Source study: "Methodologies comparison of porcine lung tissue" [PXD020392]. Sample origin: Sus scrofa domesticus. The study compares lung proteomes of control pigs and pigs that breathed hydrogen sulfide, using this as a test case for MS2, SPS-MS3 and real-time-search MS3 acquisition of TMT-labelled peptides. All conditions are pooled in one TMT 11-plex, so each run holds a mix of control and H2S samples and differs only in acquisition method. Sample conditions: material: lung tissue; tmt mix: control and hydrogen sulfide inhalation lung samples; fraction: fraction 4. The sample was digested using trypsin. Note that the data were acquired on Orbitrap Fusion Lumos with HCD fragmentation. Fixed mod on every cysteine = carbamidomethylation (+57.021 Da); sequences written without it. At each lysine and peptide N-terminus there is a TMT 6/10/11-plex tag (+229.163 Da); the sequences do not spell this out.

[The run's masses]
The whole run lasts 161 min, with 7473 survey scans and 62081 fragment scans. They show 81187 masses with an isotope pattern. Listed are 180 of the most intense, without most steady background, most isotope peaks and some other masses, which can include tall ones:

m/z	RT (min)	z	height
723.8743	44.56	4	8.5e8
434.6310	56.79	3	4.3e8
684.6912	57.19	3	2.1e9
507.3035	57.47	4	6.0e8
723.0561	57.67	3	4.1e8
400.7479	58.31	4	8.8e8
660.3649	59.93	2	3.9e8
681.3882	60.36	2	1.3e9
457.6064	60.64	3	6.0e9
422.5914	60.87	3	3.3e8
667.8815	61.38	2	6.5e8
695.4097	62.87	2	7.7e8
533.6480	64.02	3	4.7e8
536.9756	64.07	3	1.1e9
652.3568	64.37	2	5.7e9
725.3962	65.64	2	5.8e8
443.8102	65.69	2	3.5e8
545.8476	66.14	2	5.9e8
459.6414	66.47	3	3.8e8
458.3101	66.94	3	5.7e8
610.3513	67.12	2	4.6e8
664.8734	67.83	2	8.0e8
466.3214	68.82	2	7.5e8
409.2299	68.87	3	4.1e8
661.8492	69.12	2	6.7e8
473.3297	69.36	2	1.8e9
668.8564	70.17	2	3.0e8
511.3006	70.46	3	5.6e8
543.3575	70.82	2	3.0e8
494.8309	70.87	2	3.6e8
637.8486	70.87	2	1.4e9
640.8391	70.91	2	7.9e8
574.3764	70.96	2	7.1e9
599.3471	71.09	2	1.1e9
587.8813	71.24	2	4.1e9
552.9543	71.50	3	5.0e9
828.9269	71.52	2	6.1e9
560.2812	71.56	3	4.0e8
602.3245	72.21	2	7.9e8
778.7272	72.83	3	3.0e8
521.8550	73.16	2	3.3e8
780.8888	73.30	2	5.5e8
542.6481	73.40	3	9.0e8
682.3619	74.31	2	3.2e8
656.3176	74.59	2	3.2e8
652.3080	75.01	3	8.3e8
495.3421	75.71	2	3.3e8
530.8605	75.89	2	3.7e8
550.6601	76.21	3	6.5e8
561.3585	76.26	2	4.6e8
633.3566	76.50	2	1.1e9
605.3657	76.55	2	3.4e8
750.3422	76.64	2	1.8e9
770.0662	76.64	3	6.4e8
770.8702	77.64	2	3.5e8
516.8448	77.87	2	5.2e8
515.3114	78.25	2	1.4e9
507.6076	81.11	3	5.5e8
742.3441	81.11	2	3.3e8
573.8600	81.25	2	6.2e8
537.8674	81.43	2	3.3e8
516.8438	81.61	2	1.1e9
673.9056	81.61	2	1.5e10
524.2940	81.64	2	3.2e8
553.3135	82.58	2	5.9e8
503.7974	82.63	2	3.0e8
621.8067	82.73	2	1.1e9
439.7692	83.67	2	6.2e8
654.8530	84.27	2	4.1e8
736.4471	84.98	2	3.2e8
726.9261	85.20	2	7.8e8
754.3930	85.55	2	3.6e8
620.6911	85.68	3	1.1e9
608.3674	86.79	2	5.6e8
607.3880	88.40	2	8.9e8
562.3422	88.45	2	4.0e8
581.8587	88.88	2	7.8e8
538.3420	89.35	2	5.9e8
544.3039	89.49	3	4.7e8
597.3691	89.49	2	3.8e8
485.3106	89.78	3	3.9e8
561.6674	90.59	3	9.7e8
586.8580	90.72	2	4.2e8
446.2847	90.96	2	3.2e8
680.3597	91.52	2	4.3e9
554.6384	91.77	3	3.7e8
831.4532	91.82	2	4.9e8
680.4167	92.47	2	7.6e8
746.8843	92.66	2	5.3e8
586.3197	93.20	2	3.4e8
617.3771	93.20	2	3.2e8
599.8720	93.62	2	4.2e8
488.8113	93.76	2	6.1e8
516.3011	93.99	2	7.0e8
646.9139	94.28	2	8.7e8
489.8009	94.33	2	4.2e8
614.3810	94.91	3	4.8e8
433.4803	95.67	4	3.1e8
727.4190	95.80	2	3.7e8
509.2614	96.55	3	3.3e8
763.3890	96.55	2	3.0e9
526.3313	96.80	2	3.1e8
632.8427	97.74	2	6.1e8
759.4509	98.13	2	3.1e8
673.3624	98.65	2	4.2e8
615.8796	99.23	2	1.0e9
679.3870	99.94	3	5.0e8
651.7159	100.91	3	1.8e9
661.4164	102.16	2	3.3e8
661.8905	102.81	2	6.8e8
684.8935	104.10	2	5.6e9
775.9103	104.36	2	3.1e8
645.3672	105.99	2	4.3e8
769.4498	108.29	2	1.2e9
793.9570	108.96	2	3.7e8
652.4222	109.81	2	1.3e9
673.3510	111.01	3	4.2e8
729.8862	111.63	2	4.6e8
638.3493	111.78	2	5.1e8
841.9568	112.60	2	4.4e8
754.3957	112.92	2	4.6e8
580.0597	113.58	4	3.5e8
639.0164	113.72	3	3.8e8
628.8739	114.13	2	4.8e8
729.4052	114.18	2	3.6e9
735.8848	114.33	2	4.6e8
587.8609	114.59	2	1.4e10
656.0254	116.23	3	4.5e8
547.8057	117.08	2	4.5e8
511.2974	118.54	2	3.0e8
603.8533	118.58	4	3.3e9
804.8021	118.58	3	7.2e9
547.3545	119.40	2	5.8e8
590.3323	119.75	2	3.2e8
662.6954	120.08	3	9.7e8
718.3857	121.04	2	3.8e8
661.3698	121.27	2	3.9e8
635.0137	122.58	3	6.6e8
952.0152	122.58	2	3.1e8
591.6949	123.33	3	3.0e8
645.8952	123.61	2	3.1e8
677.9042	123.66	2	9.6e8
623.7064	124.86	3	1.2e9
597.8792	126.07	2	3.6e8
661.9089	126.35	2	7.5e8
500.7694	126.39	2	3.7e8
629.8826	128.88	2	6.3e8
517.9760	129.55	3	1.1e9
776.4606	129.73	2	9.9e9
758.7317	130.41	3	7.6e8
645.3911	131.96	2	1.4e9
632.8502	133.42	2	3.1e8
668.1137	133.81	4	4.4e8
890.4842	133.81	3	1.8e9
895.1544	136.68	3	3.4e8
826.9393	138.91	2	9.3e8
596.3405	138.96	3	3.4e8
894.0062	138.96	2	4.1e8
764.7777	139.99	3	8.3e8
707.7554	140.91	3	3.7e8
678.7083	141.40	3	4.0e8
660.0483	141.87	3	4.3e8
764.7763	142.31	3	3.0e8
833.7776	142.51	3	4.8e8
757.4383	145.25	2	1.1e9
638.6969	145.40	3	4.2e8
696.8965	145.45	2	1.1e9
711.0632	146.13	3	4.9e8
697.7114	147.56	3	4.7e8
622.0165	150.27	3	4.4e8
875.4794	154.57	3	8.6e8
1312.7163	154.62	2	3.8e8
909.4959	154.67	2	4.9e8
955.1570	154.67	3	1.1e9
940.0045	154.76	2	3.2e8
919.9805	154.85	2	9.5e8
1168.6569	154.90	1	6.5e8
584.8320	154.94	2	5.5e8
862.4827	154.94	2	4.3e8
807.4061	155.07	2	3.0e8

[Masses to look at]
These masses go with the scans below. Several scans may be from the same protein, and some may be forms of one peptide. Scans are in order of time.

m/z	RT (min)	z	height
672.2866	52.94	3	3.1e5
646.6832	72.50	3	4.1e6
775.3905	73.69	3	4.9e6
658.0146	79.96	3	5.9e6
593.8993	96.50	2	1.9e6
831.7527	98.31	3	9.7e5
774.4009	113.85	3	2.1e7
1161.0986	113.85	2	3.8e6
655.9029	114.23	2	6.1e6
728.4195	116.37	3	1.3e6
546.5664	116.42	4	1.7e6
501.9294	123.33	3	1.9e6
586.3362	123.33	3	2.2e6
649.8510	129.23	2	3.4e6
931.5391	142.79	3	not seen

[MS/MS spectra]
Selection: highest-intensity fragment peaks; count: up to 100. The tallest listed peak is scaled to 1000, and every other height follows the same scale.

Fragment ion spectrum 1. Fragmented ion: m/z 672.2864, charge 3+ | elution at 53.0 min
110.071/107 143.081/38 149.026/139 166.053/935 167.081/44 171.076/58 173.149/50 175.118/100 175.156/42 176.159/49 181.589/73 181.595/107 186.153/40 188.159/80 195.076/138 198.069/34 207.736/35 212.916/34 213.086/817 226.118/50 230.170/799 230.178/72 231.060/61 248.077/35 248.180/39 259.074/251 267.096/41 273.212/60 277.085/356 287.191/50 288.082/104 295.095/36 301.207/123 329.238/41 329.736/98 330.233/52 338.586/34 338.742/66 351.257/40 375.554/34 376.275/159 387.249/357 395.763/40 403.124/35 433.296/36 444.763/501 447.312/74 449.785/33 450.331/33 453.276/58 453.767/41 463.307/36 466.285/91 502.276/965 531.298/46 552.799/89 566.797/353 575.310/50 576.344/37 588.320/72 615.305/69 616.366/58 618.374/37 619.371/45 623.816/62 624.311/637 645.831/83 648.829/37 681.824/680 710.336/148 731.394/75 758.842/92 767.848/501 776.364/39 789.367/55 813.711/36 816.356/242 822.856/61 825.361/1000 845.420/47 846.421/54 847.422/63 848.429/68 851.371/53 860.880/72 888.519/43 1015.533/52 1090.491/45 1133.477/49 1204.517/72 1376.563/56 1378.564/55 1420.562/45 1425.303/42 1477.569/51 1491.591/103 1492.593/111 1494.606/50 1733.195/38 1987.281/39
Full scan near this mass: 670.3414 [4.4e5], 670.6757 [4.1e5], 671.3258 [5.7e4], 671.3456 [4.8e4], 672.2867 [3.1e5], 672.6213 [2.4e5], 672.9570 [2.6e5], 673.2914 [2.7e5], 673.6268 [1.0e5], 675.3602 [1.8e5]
Assignments:
166.053	y1
230.170	whole tag
231.060	DD internal
273.212	a1
277.085	y2-H2O
288.082	DDG internal
295.095	y2
301.207	b1
329.736	b2²⁺
387.249	b3²⁺
444.763	b4²⁺
502.276	b5²⁺
566.797	b6²⁺
588.320	KDD internal
615.305	b7-H2O²⁺
624.311	b7²⁺
681.824	b8²⁺
710.336	b9²⁺
758.842	b10-H2O²⁺
767.848	b10²⁺
816.356	b11-H2O²⁺
825.361	b11²⁺
860.880	b12²⁺
888.519	b4
Sequence: AKDDDEDDGDDAEM[Oxidation]
ID confidence: 99%
Protein: CA174 protein (A0A8D0U486)

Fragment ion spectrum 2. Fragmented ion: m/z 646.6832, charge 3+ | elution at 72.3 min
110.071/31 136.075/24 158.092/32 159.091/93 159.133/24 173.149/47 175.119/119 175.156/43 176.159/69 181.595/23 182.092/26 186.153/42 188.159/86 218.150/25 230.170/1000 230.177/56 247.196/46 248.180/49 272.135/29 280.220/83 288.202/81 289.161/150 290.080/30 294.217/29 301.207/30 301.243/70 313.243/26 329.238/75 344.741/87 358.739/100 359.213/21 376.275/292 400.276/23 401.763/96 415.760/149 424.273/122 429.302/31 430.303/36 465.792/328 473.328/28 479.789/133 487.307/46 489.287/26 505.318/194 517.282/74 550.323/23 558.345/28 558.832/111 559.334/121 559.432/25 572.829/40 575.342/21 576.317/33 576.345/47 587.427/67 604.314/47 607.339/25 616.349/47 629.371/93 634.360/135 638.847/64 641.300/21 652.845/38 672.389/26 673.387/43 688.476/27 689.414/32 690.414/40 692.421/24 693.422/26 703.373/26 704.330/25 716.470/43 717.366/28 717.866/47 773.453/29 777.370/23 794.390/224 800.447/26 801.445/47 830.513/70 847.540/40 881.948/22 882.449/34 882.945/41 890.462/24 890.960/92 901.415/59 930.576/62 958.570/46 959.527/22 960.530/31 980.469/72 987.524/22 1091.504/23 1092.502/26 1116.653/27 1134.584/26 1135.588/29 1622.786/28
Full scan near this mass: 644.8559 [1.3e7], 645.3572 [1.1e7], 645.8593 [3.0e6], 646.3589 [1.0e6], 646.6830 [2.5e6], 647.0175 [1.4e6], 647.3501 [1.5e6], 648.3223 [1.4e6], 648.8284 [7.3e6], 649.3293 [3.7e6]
Assignments:
159.091	imm W
230.170	whole tag
294.217	b1²⁺
358.739	b2²⁺
376.275	y1
415.760	b3²⁺
479.789	b4²⁺
487.307	y2-H2O
505.318	y2
559.432	a1
572.829	b5²⁺
587.427	b1
616.349	y3-H2O
634.360	y3
652.845	b6²⁺
688.476	a2
716.470	b2
717.366	b7²⁺
717.866	b7²⁺ M+1
777.370	y4-NH3
794.390	y4
830.513	b3
930.576	a4
958.570	b4
980.469	y5
1091.504	y6-NH3
1092.502	y6-NH3 M+1
Sequence: KENQWCEEK
ID confidence: 99%
Protein: S-phase kinase-associated protein 1 (SKP1, A0A8D0UTU5)

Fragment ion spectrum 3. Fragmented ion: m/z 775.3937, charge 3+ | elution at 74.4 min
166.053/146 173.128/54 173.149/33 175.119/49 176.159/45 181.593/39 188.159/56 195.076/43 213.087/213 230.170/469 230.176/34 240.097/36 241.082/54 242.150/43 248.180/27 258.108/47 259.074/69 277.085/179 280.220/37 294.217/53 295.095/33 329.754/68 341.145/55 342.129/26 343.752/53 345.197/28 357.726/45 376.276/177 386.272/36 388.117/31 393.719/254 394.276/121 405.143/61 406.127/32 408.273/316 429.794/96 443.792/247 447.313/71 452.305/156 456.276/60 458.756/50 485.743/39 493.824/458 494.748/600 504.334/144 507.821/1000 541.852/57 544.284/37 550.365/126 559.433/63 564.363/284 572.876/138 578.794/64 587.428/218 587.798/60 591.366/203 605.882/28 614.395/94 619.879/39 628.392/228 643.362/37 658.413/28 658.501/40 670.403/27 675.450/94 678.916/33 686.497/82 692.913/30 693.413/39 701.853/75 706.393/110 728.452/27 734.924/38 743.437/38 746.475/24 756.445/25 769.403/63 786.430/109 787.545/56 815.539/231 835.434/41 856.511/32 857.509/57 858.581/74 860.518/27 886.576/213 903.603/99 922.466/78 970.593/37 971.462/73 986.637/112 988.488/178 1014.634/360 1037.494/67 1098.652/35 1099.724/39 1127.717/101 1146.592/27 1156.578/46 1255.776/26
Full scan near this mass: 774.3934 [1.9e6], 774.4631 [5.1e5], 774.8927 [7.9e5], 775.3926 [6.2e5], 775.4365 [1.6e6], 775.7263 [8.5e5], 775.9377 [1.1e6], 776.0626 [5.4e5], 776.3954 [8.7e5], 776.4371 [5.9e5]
Assignments:
230.170	whole tag
376.276	y1
386.272	b1
393.719	b5²⁺
447.313	y2
456.276	b2-NH3
485.743	b7-H2O²⁺
494.748	b7²⁺
504.334	y3
544.284	b8²⁺
578.794	b9-H2O²⁺
587.798	b9²⁺
591.366	y4
701.853	b11²⁺
706.393	y5
786.430	b5
835.434	y6
922.466	y7
971.462	b7-NH3
988.488	b7
1037.494	y8
1156.578	b9-H2O
Sequence: RSPTDSDVSLDSEDSGAK
ID confidence: 99%
Protein: Synaptopodin (A0A8D1PNB7)

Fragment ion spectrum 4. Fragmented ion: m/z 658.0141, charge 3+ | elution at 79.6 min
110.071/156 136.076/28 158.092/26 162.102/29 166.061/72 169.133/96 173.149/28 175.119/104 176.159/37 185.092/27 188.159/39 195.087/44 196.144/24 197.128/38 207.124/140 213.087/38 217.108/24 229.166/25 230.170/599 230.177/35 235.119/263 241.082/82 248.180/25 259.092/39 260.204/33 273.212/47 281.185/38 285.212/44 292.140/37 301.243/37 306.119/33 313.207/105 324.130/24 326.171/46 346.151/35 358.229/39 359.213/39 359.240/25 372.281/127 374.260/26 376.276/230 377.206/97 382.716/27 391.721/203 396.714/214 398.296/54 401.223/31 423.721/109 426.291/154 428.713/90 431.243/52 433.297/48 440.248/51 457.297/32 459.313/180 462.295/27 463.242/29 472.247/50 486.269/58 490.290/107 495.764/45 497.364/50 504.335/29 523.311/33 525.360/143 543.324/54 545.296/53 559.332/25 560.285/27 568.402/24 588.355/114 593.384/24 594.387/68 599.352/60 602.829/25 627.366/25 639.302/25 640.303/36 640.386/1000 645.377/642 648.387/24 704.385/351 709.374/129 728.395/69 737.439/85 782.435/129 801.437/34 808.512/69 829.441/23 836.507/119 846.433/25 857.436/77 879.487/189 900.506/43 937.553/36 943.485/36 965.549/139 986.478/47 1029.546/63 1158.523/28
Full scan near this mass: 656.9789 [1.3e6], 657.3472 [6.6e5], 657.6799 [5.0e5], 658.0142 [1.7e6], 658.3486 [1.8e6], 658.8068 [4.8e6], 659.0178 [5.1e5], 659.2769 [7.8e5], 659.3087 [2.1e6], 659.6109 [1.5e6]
Assignments:
110.071	imm H
230.170	whole tag
376.276	y1
377.206	b1
391.721	y5-CH4SO²⁺
423.721	y5²⁺
426.291	b2-CH4SO
440.248	y6-CH4SO²⁺
459.313	y2-CH4SO
462.295	a2
463.242	y6-H2O²⁺
472.247	y6²⁺
490.290	b2
523.311	y2
525.360	b3-CH4SO
588.355	y3-CH4SO
640.386	b4-CH4SO
645.377	y4-CH4SO
704.385	b4
709.374	y4
737.439	b5-CH4SO
782.435	y5-CH4SO
801.437	b5
836.507	b6-CH4SO
846.433	y5
879.487	y6-CH4SO
900.506	b6
943.485	y6
965.549	b7-CH4SO
1029.546	b7
Sequence: M[Oxidation]IVDPVEPHGEM[Oxidation]K
ID confidence: 99%
Protein: Transcription intermediary factor 1-beta (TRIM28, A0A8D1AHL9)

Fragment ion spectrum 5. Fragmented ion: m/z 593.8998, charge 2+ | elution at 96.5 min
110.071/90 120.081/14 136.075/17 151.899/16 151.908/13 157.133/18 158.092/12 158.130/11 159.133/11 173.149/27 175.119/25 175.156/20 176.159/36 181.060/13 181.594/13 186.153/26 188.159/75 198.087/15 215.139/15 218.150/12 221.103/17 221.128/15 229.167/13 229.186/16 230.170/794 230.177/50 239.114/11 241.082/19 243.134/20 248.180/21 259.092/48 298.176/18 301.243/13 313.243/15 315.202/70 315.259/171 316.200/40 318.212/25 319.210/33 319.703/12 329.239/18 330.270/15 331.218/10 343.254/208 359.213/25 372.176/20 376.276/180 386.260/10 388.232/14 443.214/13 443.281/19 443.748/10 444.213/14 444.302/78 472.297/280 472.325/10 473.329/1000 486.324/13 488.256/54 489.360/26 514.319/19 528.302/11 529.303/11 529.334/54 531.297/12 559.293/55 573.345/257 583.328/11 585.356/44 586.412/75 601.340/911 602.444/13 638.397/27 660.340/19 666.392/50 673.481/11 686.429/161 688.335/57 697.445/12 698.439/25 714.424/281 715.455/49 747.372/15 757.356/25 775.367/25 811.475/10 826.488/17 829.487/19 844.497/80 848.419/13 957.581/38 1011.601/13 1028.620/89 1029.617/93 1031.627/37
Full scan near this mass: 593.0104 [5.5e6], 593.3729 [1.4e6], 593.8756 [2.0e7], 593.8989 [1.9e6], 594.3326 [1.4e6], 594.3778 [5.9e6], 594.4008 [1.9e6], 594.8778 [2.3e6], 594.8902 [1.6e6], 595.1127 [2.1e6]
Assignments:
230.170	whole tag
301.243	a1
329.239	b1
376.276	y1
443.281	b2
486.324	a3
489.360	y2
514.319	b3
585.356	b4
602.444	y3
673.481	y4
698.439	b5
Sequence: VNAAILK
ID confidence: 70%
Protein: S-phase kinase-associated protein 1 (SKP1, A0A8D0UTU5), if the peptide is right

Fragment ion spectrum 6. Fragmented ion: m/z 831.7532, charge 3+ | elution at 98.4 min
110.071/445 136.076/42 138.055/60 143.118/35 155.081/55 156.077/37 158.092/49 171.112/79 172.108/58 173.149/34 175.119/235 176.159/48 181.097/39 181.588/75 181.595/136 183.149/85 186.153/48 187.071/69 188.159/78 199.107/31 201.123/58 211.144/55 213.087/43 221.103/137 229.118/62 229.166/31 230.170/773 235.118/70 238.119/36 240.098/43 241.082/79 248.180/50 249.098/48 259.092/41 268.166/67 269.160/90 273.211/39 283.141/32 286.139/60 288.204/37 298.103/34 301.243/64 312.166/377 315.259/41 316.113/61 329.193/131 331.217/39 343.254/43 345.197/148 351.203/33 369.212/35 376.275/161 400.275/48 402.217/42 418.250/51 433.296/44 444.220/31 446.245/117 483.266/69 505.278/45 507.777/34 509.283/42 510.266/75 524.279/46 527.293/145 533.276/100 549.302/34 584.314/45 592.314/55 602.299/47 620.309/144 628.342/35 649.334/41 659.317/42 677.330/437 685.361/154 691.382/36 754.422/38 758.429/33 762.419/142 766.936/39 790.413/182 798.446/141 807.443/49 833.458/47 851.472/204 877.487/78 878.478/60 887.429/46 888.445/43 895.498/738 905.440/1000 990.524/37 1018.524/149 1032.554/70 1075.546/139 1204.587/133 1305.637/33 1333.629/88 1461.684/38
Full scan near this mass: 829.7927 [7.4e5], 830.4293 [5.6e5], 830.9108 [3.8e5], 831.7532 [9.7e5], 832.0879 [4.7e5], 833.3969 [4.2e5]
Assignments:
110.071	imm H
143.118	GI-CO internal
155.081	PG internal
158.092	y1-NH3
171.112	GI internal
175.119	y1
181.097	TP-H2O internal
183.149	PL-CO internal
187.071	GE internal
199.107	TP internal
201.123	ID-CO internal
211.144	PL internal
229.118	ID internal
230.170	whole tag
235.118	HP internal
241.082	EE-H2O internal
259.092	EE internal
268.166	PLG internal
286.139	GID internal
298.103	GEE-H2O internal
312.166	y3-NH3
316.113	GEE internal
329.193	y3
345.197	b1
369.212	PLGT internal
418.250	a2
446.245	b2
505.278	a3
507.777	y10-H2O²⁺
509.283	y5-H2O
510.266	y5-NH3
527.293	y5
533.276	b3
592.314	a4
602.299	b4-H2O
620.309	b4
628.342	y6
649.334	a5
659.317	b5-H2O
677.330	b5
685.361	y7
762.419	a6
790.413	b6
798.446	y8
877.487	y9-H2O
878.478	y9-NH3
887.429	b7-H2O
895.498	y9
905.440	b7
990.524	a8
1018.524	b8
1032.554	y10
1075.546	b9
1204.587	b10
1305.637	a11
1333.629	b11
1461.684	b12
Sequence: DTSSGIDLGEEQHPLGTPTPGR
ID confidence: 99%
Protein: Bromodomain adjacent to zinc finger domain protein 2B (A0A8D1T2Q3)

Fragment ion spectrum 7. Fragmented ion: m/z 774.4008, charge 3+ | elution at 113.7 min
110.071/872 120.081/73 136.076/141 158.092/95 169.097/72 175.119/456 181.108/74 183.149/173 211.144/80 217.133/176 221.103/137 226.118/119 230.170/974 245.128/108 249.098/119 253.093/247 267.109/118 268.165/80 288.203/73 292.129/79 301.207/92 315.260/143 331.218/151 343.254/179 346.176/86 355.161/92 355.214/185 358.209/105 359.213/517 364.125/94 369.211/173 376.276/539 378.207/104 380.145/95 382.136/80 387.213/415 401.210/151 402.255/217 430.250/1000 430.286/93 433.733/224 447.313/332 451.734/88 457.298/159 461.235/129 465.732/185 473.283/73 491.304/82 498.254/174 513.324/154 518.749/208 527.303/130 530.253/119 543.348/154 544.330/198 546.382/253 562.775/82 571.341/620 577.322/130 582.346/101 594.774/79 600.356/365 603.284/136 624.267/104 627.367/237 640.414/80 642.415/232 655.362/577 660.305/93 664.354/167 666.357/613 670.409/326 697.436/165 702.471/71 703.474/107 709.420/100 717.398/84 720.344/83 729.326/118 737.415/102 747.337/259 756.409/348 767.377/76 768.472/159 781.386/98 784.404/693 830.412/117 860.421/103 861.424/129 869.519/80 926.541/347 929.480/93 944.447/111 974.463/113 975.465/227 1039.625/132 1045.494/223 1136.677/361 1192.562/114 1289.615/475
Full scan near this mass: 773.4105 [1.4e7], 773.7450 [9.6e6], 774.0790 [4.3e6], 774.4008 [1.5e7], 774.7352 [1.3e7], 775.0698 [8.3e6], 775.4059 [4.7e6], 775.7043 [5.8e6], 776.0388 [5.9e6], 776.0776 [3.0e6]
Assignments:
230.170	whole tag
331.218	a1
359.213	b1
376.276	y1
430.286	y2-NH3
447.313	y2
546.382	y3
603.284	b3
660.305	b4
702.471	y5
729.326	b5-H2O
747.337	b5
860.421	b6
974.463	b7
Sequence: EEDGSLNLDGGDSTGVVAK
ID confidence: 90%
Protein: Transcription intermediary factor 1-beta (TRIM28, A0A8D1AHL9)

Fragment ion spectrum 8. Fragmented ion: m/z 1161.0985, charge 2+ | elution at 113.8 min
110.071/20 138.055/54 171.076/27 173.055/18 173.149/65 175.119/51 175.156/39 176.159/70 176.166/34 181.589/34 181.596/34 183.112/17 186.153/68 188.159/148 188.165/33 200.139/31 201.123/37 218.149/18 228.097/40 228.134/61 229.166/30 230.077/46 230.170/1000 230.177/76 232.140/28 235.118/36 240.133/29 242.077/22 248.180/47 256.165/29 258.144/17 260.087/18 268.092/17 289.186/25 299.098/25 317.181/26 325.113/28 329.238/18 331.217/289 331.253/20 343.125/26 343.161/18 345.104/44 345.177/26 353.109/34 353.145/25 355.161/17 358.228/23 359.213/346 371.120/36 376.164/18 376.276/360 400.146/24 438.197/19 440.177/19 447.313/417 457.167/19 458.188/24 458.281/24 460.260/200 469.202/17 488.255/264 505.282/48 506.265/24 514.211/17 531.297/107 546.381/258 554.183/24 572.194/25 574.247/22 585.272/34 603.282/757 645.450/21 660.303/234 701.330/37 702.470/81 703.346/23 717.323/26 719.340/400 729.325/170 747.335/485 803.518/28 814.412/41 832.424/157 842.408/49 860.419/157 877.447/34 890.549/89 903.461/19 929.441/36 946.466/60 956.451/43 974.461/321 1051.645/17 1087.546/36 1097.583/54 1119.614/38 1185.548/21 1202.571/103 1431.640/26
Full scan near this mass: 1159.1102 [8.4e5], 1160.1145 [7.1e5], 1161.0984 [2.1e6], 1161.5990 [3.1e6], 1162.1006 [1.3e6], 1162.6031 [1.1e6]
Same neutral mass as scan 7, at another charge and at about the same time. Recurring here: scan 7's b4, b5, b6, b7, y1, y2, y3 and y5.
Assignments:
173.055	DG internal
183.112	SL-H2O internal
200.139	LN-CO internal
201.123	SL internal
228.134	LN internal
230.077	DGG internal
230.170	whole tag
240.133	GSL-H2O internal
242.077	DGS-H2O internal
256.165	GVV internal
258.144	GSL internal
260.087	DGS internal
331.217	a1
343.161	NLD internal
345.104	DGGD internal
345.177	STGV internal
359.213	b1
376.276	y1
447.313	y2
460.260	a2
488.255	b2
546.381	y3
585.272	b3-H2O
603.282	b3
645.450	y4
660.303	b4
702.470	y5
719.340	a5
729.325	b5-H2O
747.335	b5
803.518	y6
832.424	a6
842.408	b6-H2O
860.419	b6
890.549	y7
946.466	a7
956.451	b7-H2O
974.461	b7
1087.546	b8
1119.614	y10
1185.548	b9-NH3
1202.571	b9
1431.640	b12
Sequence: EEDGSLNLDGGDSTGVVAK
ID confidence: 99%
Protein: Transcription intermediary factor 1-beta (TRIM28, A0A8D1AHL9)

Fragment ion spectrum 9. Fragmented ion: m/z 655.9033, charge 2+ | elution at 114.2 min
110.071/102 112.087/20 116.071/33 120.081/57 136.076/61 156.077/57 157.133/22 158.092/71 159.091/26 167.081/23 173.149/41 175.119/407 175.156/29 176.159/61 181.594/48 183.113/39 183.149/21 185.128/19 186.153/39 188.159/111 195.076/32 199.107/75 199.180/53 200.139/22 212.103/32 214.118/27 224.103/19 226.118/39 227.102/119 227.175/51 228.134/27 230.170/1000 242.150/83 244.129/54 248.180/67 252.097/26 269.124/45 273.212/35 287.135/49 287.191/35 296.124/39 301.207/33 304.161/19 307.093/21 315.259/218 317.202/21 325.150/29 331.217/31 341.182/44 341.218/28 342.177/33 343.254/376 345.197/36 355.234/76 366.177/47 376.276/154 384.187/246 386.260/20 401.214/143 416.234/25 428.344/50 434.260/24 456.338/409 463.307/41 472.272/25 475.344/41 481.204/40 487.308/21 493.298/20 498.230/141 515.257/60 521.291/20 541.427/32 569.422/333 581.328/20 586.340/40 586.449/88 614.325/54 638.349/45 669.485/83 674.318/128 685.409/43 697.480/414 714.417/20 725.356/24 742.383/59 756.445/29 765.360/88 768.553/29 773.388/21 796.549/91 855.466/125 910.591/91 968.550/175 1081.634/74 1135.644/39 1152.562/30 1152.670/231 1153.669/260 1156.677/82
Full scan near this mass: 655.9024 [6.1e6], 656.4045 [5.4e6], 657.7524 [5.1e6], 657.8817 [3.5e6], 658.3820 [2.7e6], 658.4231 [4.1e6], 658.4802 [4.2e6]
Assignments:
112.087	imm R-NH3
158.092	y1-NH3
175.119	y1
199.107	PE-CO internal
199.180	LL-CO internal
200.139	QV-CO internal
212.103	NP internal
214.118	VN internal
227.102	PE internal
227.175	LL internal
228.134	QV internal
230.170	whole tag
242.150	LQ internal
287.135	y2-NH3
304.161	y2
315.259	a1
341.218	LQV internal
342.177	QVN internal
343.254	b1
355.234	LLQ internal
384.187	y3-NH3
401.214	y3
428.344	a2
456.338	b2
498.230	y4-NH3
515.257	y4
541.427	a3
569.422	b3
614.325	y5
669.485	a4
697.480	b4
725.356	y6-NH3
742.383	y6
768.553	a5
796.549	b5
855.466	y7
910.591	b6
968.550	y8
Sequence: LLLQVNPER
ID confidence: 99%
Protein: Huntingtin (A0A8D0NRM4)

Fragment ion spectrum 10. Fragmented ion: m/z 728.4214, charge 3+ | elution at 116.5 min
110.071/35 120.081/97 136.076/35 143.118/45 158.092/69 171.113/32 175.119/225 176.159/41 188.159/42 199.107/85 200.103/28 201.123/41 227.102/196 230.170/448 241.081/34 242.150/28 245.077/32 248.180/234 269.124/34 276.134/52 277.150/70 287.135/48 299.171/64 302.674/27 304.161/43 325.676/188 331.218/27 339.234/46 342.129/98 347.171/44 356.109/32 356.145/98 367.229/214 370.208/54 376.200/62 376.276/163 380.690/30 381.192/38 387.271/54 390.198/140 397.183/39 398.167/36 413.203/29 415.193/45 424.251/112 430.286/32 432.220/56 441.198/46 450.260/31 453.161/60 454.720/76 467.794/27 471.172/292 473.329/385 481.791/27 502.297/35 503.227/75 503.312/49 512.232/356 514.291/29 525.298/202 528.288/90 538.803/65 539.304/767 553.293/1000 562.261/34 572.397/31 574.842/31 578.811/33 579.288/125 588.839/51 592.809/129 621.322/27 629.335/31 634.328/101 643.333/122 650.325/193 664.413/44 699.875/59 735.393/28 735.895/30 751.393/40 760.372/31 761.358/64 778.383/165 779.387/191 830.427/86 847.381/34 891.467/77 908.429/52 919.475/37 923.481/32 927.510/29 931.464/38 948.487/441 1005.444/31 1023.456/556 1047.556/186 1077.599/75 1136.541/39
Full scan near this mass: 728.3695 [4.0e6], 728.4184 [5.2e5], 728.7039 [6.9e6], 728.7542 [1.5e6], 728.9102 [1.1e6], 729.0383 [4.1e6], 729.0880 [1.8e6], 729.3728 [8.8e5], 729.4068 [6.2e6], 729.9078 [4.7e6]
Assignments:
230.170	whole tag
376.276	y1
473.329	y2
528.288	b7²⁺
572.397	y3
592.809	b8²⁺
634.328	b9-H2O²⁺
643.333	b9²⁺
699.875	b10²⁺
735.393	b11²⁺
735.895	b11²⁺ M+1
927.510	b6
Sequence: RPEESVQETLAAAVPK
ID confidence: 90%
Protein: Huntingtin (A0A8D0NRM4)
Probably mixed in: HGEPEEDIVGLQAFQER [z=3] - y1 175.119, y2 304.161, b2 424.251, y3 432.220, b3 553.293, y4 579.288, y5 650.325, y6 778.383, b5 779.387, y7 891.467, b6 908.429, y8 948.487, b7 1023.456, y9 1047.556, b8 1136.541

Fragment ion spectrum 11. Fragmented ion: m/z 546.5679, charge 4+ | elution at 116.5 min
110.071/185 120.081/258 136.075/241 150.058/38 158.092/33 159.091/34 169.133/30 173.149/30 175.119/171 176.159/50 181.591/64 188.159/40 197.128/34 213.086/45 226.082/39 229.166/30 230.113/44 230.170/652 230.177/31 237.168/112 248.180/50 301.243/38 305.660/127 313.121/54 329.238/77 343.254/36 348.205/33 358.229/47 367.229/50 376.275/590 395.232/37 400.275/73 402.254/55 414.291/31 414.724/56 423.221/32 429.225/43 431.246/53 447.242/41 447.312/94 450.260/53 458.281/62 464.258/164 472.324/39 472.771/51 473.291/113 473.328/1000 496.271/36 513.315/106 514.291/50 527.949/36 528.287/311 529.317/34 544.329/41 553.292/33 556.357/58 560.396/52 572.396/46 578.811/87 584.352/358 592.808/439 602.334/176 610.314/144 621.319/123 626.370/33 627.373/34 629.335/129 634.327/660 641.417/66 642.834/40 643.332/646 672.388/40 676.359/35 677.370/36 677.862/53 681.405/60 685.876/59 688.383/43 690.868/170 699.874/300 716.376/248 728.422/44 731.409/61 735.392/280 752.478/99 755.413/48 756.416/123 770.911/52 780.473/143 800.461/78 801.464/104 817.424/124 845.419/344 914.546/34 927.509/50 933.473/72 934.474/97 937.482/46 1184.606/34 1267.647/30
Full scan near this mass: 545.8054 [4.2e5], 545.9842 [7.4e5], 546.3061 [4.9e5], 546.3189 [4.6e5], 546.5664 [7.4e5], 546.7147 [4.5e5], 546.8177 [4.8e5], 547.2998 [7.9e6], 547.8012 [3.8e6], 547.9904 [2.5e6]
Same neutral mass as scan 10, at another charge and at about the same time. Shared peaks include scan 10's b7²⁺, b8²⁺, b9²⁺, b10²⁺, b11²⁺, y1, y2 and y3.
Assignments:
169.133	VP-CO internal
197.128	VP internal
230.170	whole tag
237.168	y2²⁺
376.275	y1
414.724	b5²⁺
464.258	b6²⁺
473.328	y2
528.287	b7²⁺
572.396	y3
592.808	b8²⁺
634.327	b9-H2O²⁺
643.332	b9²⁺
690.868	b10-H2O²⁺
699.874	b10²⁺
728.422	p³⁺
735.392	b11²⁺
770.911	b12²⁺
927.509	b6
1184.606	b8
1267.647	b9-H2O
Sequence: RPEESVQETLAAAVPK
ID confidence: 99%
Protein: Huntingtin (A0A8D0NRM4)

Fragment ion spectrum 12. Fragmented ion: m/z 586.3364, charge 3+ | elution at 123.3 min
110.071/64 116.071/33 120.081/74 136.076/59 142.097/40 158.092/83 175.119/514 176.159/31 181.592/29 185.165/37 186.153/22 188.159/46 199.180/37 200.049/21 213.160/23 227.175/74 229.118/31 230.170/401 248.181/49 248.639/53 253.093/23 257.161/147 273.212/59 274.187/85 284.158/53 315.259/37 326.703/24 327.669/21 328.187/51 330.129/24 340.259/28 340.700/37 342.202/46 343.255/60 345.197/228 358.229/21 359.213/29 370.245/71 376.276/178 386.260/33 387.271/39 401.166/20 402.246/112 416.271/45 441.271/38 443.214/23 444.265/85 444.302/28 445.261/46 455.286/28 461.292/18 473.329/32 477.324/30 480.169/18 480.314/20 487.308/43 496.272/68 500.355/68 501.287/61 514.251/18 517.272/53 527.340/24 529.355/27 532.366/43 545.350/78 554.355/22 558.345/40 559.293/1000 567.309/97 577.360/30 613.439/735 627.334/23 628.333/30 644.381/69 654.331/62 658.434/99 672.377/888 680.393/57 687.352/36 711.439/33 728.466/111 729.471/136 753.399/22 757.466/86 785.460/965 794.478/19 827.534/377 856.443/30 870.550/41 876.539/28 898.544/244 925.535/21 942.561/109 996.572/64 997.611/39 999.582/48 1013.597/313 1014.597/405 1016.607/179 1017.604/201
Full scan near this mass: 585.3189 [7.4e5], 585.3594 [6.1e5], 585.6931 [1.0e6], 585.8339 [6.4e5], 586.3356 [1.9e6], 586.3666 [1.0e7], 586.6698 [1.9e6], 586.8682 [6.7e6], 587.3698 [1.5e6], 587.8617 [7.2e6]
Assignments:
110.071	imm H
120.081	imm F
158.092	y1-NH3
175.119	y1
230.170	whole tag
315.259	a1
327.669	y6²⁺
343.255	b1
402.246	y4
444.302	b2
517.272	y5
527.340	b3-H2O
545.350	b3
654.331	y6
658.434	b4
729.471	b5
753.399	y7
876.539	b6
Sequence: ITTLAFQVHDGLGR
ID confidence: 90%
Protein: Membrane bound O-acyltransferase domain containing 1 (MBOAT1, A0A8D0WNX1)
Probably mixed in: DVDILIVR [z=2] - y2 274.187, y3 387.271, b2 444.265, y4 500.355, b3 559.293, y5 613.439, b4 672.377, y6 728.466, b5 785.460, y7 827.534, b6 898.544, b7 997.611

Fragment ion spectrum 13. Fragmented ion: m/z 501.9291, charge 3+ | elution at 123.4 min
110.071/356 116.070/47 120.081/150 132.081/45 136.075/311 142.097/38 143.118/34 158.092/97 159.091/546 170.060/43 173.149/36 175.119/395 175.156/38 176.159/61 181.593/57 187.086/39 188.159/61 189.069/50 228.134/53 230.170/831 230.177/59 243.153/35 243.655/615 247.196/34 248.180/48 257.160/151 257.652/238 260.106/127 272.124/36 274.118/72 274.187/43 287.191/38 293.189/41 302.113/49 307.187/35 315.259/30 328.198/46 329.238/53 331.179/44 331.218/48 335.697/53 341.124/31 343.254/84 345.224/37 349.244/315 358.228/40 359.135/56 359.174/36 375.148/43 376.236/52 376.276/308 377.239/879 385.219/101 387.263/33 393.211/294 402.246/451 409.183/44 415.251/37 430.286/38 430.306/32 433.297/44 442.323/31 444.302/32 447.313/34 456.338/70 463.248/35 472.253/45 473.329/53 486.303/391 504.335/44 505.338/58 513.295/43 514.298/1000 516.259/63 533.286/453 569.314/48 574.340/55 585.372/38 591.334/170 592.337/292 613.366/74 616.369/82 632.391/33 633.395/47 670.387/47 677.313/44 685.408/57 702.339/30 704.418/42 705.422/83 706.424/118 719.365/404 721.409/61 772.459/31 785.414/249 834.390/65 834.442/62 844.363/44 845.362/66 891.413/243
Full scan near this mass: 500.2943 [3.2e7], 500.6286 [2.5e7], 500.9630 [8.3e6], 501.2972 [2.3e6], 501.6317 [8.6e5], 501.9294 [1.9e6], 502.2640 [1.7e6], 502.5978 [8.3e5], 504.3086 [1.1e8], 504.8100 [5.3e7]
Assignments:
110.071	imm H
120.081	imm F
158.092	y1-NH3
159.091	imm W
175.119	y1
189.069	MG internal
228.134	GAV internal
230.170	whole tag
257.160	y2-NH3
257.652	b2²⁺
260.106	MGA internal
272.124	VGD internal
274.118	DW-CO internal
274.187	y2
302.113	DW internal
307.187	b3²⁺
328.198	y3-NH3
335.697	b4²⁺
345.224	y3
349.244	a1
359.135	GDW internal
359.174	MGAV internal
375.148	WMG internal
377.239	b1
385.219	y4-NH3
393.211	b5²⁺
402.246	y4
409.183	y7-NH3²⁺
486.303	a2
514.298	b2
516.259	y5-NH3
533.286	y5
585.372	a3
613.366	b3
670.387	b4
702.339	y6-NH3
719.365	y6
785.414	b5
834.390	y7
891.413	y8
Sequence: FHVGDWMGAVR
ID confidence: 99%
Protein: Huntingtin (A0A8D0NRM4)

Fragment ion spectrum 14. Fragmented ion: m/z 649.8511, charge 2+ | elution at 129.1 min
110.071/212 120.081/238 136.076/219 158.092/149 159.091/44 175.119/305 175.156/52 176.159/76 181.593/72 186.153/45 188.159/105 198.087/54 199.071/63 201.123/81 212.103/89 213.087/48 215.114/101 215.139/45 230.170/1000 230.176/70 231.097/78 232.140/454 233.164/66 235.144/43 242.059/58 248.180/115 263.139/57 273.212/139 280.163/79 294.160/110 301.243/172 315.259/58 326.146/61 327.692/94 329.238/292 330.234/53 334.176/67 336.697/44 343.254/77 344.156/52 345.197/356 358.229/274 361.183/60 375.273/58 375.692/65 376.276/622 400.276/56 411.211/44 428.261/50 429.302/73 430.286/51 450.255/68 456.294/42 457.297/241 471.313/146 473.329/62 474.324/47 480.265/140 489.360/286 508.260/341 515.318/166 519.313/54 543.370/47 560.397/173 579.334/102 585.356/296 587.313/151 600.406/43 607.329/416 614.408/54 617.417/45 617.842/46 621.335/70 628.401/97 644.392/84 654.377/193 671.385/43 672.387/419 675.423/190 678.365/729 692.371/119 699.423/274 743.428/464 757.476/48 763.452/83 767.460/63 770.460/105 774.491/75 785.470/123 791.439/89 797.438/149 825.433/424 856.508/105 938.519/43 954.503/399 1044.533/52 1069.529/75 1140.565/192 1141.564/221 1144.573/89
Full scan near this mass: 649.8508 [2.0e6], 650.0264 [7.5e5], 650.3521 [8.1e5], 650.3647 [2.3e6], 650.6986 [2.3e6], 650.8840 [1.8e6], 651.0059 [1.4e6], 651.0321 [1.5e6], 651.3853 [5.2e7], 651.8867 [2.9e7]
Assignments:
120.081	imm F
136.076	imm Y
158.092	y1-NH3
175.119	y1
215.114	y2-NH3
230.170	whole tag
232.140	y2
334.176	YVA internal
344.156	y3-NH3
345.197	b1
361.183	y3
480.265	a2
508.260	b2
579.334	a3
607.329	b3
621.335	y5
678.365	b4
692.371	y6
791.439	y7
797.438	a5
825.433	b5
938.519	b6
954.503	y8
Sequence: DYVAFIEGR
ID confidence: 99%
Protein: Membrane bound O-acyltransferase domain containing 1 (MBOAT1, A0A8D0WNX1)
Probably mixed in: QVQSLTCEVDALK [z=3] - y1 376.276, b2 457.297, y2 489.360, y3 560.397, b3 585.356, b4 672.387, y4 675.423, y5 774.491, b5 785.470

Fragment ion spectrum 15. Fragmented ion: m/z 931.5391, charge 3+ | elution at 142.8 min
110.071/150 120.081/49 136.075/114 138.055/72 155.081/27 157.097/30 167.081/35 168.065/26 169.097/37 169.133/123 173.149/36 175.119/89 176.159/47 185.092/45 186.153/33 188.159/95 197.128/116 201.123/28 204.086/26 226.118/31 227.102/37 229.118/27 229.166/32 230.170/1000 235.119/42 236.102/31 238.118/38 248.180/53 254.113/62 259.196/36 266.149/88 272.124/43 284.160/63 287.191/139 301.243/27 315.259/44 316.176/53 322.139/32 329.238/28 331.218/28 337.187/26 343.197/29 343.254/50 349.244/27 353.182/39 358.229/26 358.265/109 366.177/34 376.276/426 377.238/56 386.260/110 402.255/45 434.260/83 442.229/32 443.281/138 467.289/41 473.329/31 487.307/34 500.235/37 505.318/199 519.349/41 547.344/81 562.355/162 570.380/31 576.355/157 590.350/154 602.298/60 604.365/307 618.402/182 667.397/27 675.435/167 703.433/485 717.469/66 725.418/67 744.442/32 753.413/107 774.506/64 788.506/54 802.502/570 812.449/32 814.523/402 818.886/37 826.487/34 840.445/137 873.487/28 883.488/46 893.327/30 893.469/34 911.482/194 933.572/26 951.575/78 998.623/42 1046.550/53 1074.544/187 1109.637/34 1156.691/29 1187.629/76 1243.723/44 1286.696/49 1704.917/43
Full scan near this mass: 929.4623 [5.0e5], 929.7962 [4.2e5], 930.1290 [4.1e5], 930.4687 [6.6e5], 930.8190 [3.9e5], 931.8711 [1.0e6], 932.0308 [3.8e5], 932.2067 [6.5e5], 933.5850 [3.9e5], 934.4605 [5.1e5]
Assignments:
110.071	imm H
120.081	imm F
230.170	whole tag
254.113	SPS-H2O internal
266.149	PVS-H2O internal
272.124	SPS internal
284.160	PVS internal
349.244	a1
358.265	y1-H2O
366.177	EVH internal
376.276	y1
377.238	b1
434.260	b2
442.229	PVSAS internal
467.289	y6-H2O²⁺
487.307	y2-H2O
500.235	PSSVE internal
505.318	y2
519.349	a3
547.344	b3
590.350	y8²⁺
604.365	b4
618.402	y3
675.435	a5
703.433	b5
717.469	y4
774.506	a6
802.502	b6
814.523	y5
933.572	y6-H2O
951.575	y6
998.623	b8
1156.691	b10
1243.723	b11
Sequence: FGLGVVPVSASPSSVEVHPVLEK
ID confidence: 99%
Protein: YTH domain-containing family protein (YTHDF3, A0A8D1K2J2)

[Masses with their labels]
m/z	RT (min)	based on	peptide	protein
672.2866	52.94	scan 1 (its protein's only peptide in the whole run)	AKDDDEDDGDDAEM[Oxidation]	CA174 protein (A0A8D0U486) (rests on one peptide)
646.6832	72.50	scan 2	KENQWCEEK	SKP1
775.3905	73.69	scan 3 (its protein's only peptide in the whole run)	RSPTDSDVSLDSEDSGAK	Synaptopodin (A0A8D1PNB7) (rests on one peptide)
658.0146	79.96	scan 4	M[Oxidation]IVDPVEPHGEM[Oxidation]K	TRIM28
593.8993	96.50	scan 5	VNAAILK (uncertain)	SKP1, if the peptide is right
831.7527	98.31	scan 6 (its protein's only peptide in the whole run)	DTSSGIDLGEEQHPLGTPTPGR	Bromodomain adjacent to zinc finger domain protein 2B (A0A8D1T2Q3) (rests on one peptide)
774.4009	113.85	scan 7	EEDGSLNLDGGDSTGVVAK	TRIM28
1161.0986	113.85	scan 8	EEDGSLNLDGGDSTGVVAK	TRIM28
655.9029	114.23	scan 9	LLLQVNPER	Huntingtin (A0A8D0NRM4)
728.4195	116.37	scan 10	RPEESVQETLAAAVPK	Huntingtin (A0A8D0NRM4)
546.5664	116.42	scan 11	RPEESVQETLAAAVPK	Huntingtin (A0A8D0NRM4)
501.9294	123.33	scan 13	FHVGDWMGAVR	Huntingtin (A0A8D0NRM4)
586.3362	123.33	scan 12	ITTLAFQVHDGLGR	MBOAT1
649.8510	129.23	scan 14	DYVAFIEGR	MBOAT1
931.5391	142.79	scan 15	FGLGVVPVSASPSSVEVHPVLEK	YTHDF3

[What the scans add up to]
- Scans 4, 7 and 8: 2 peptides of Transcription intermediary factor 1-beta (TRIM28, A0A8D1AHL9). These scans cover residues 379-391 and 678-696 of its 836 residues.
- Scans 9, 10, 11 and 13: 3 peptides of Huntingtin (A0A8D0NRM4). These scans cover residues 211-226, 786-796 and 2597-2605 of its 3141 residues.
- Scans 12 and 14: 2 peptides of Membrane bound O-acyltransferase domain containing 1 (MBOAT1, A0A8D0WNX1). These scans cover residues 150-163 and 206-214 of its 494 residues.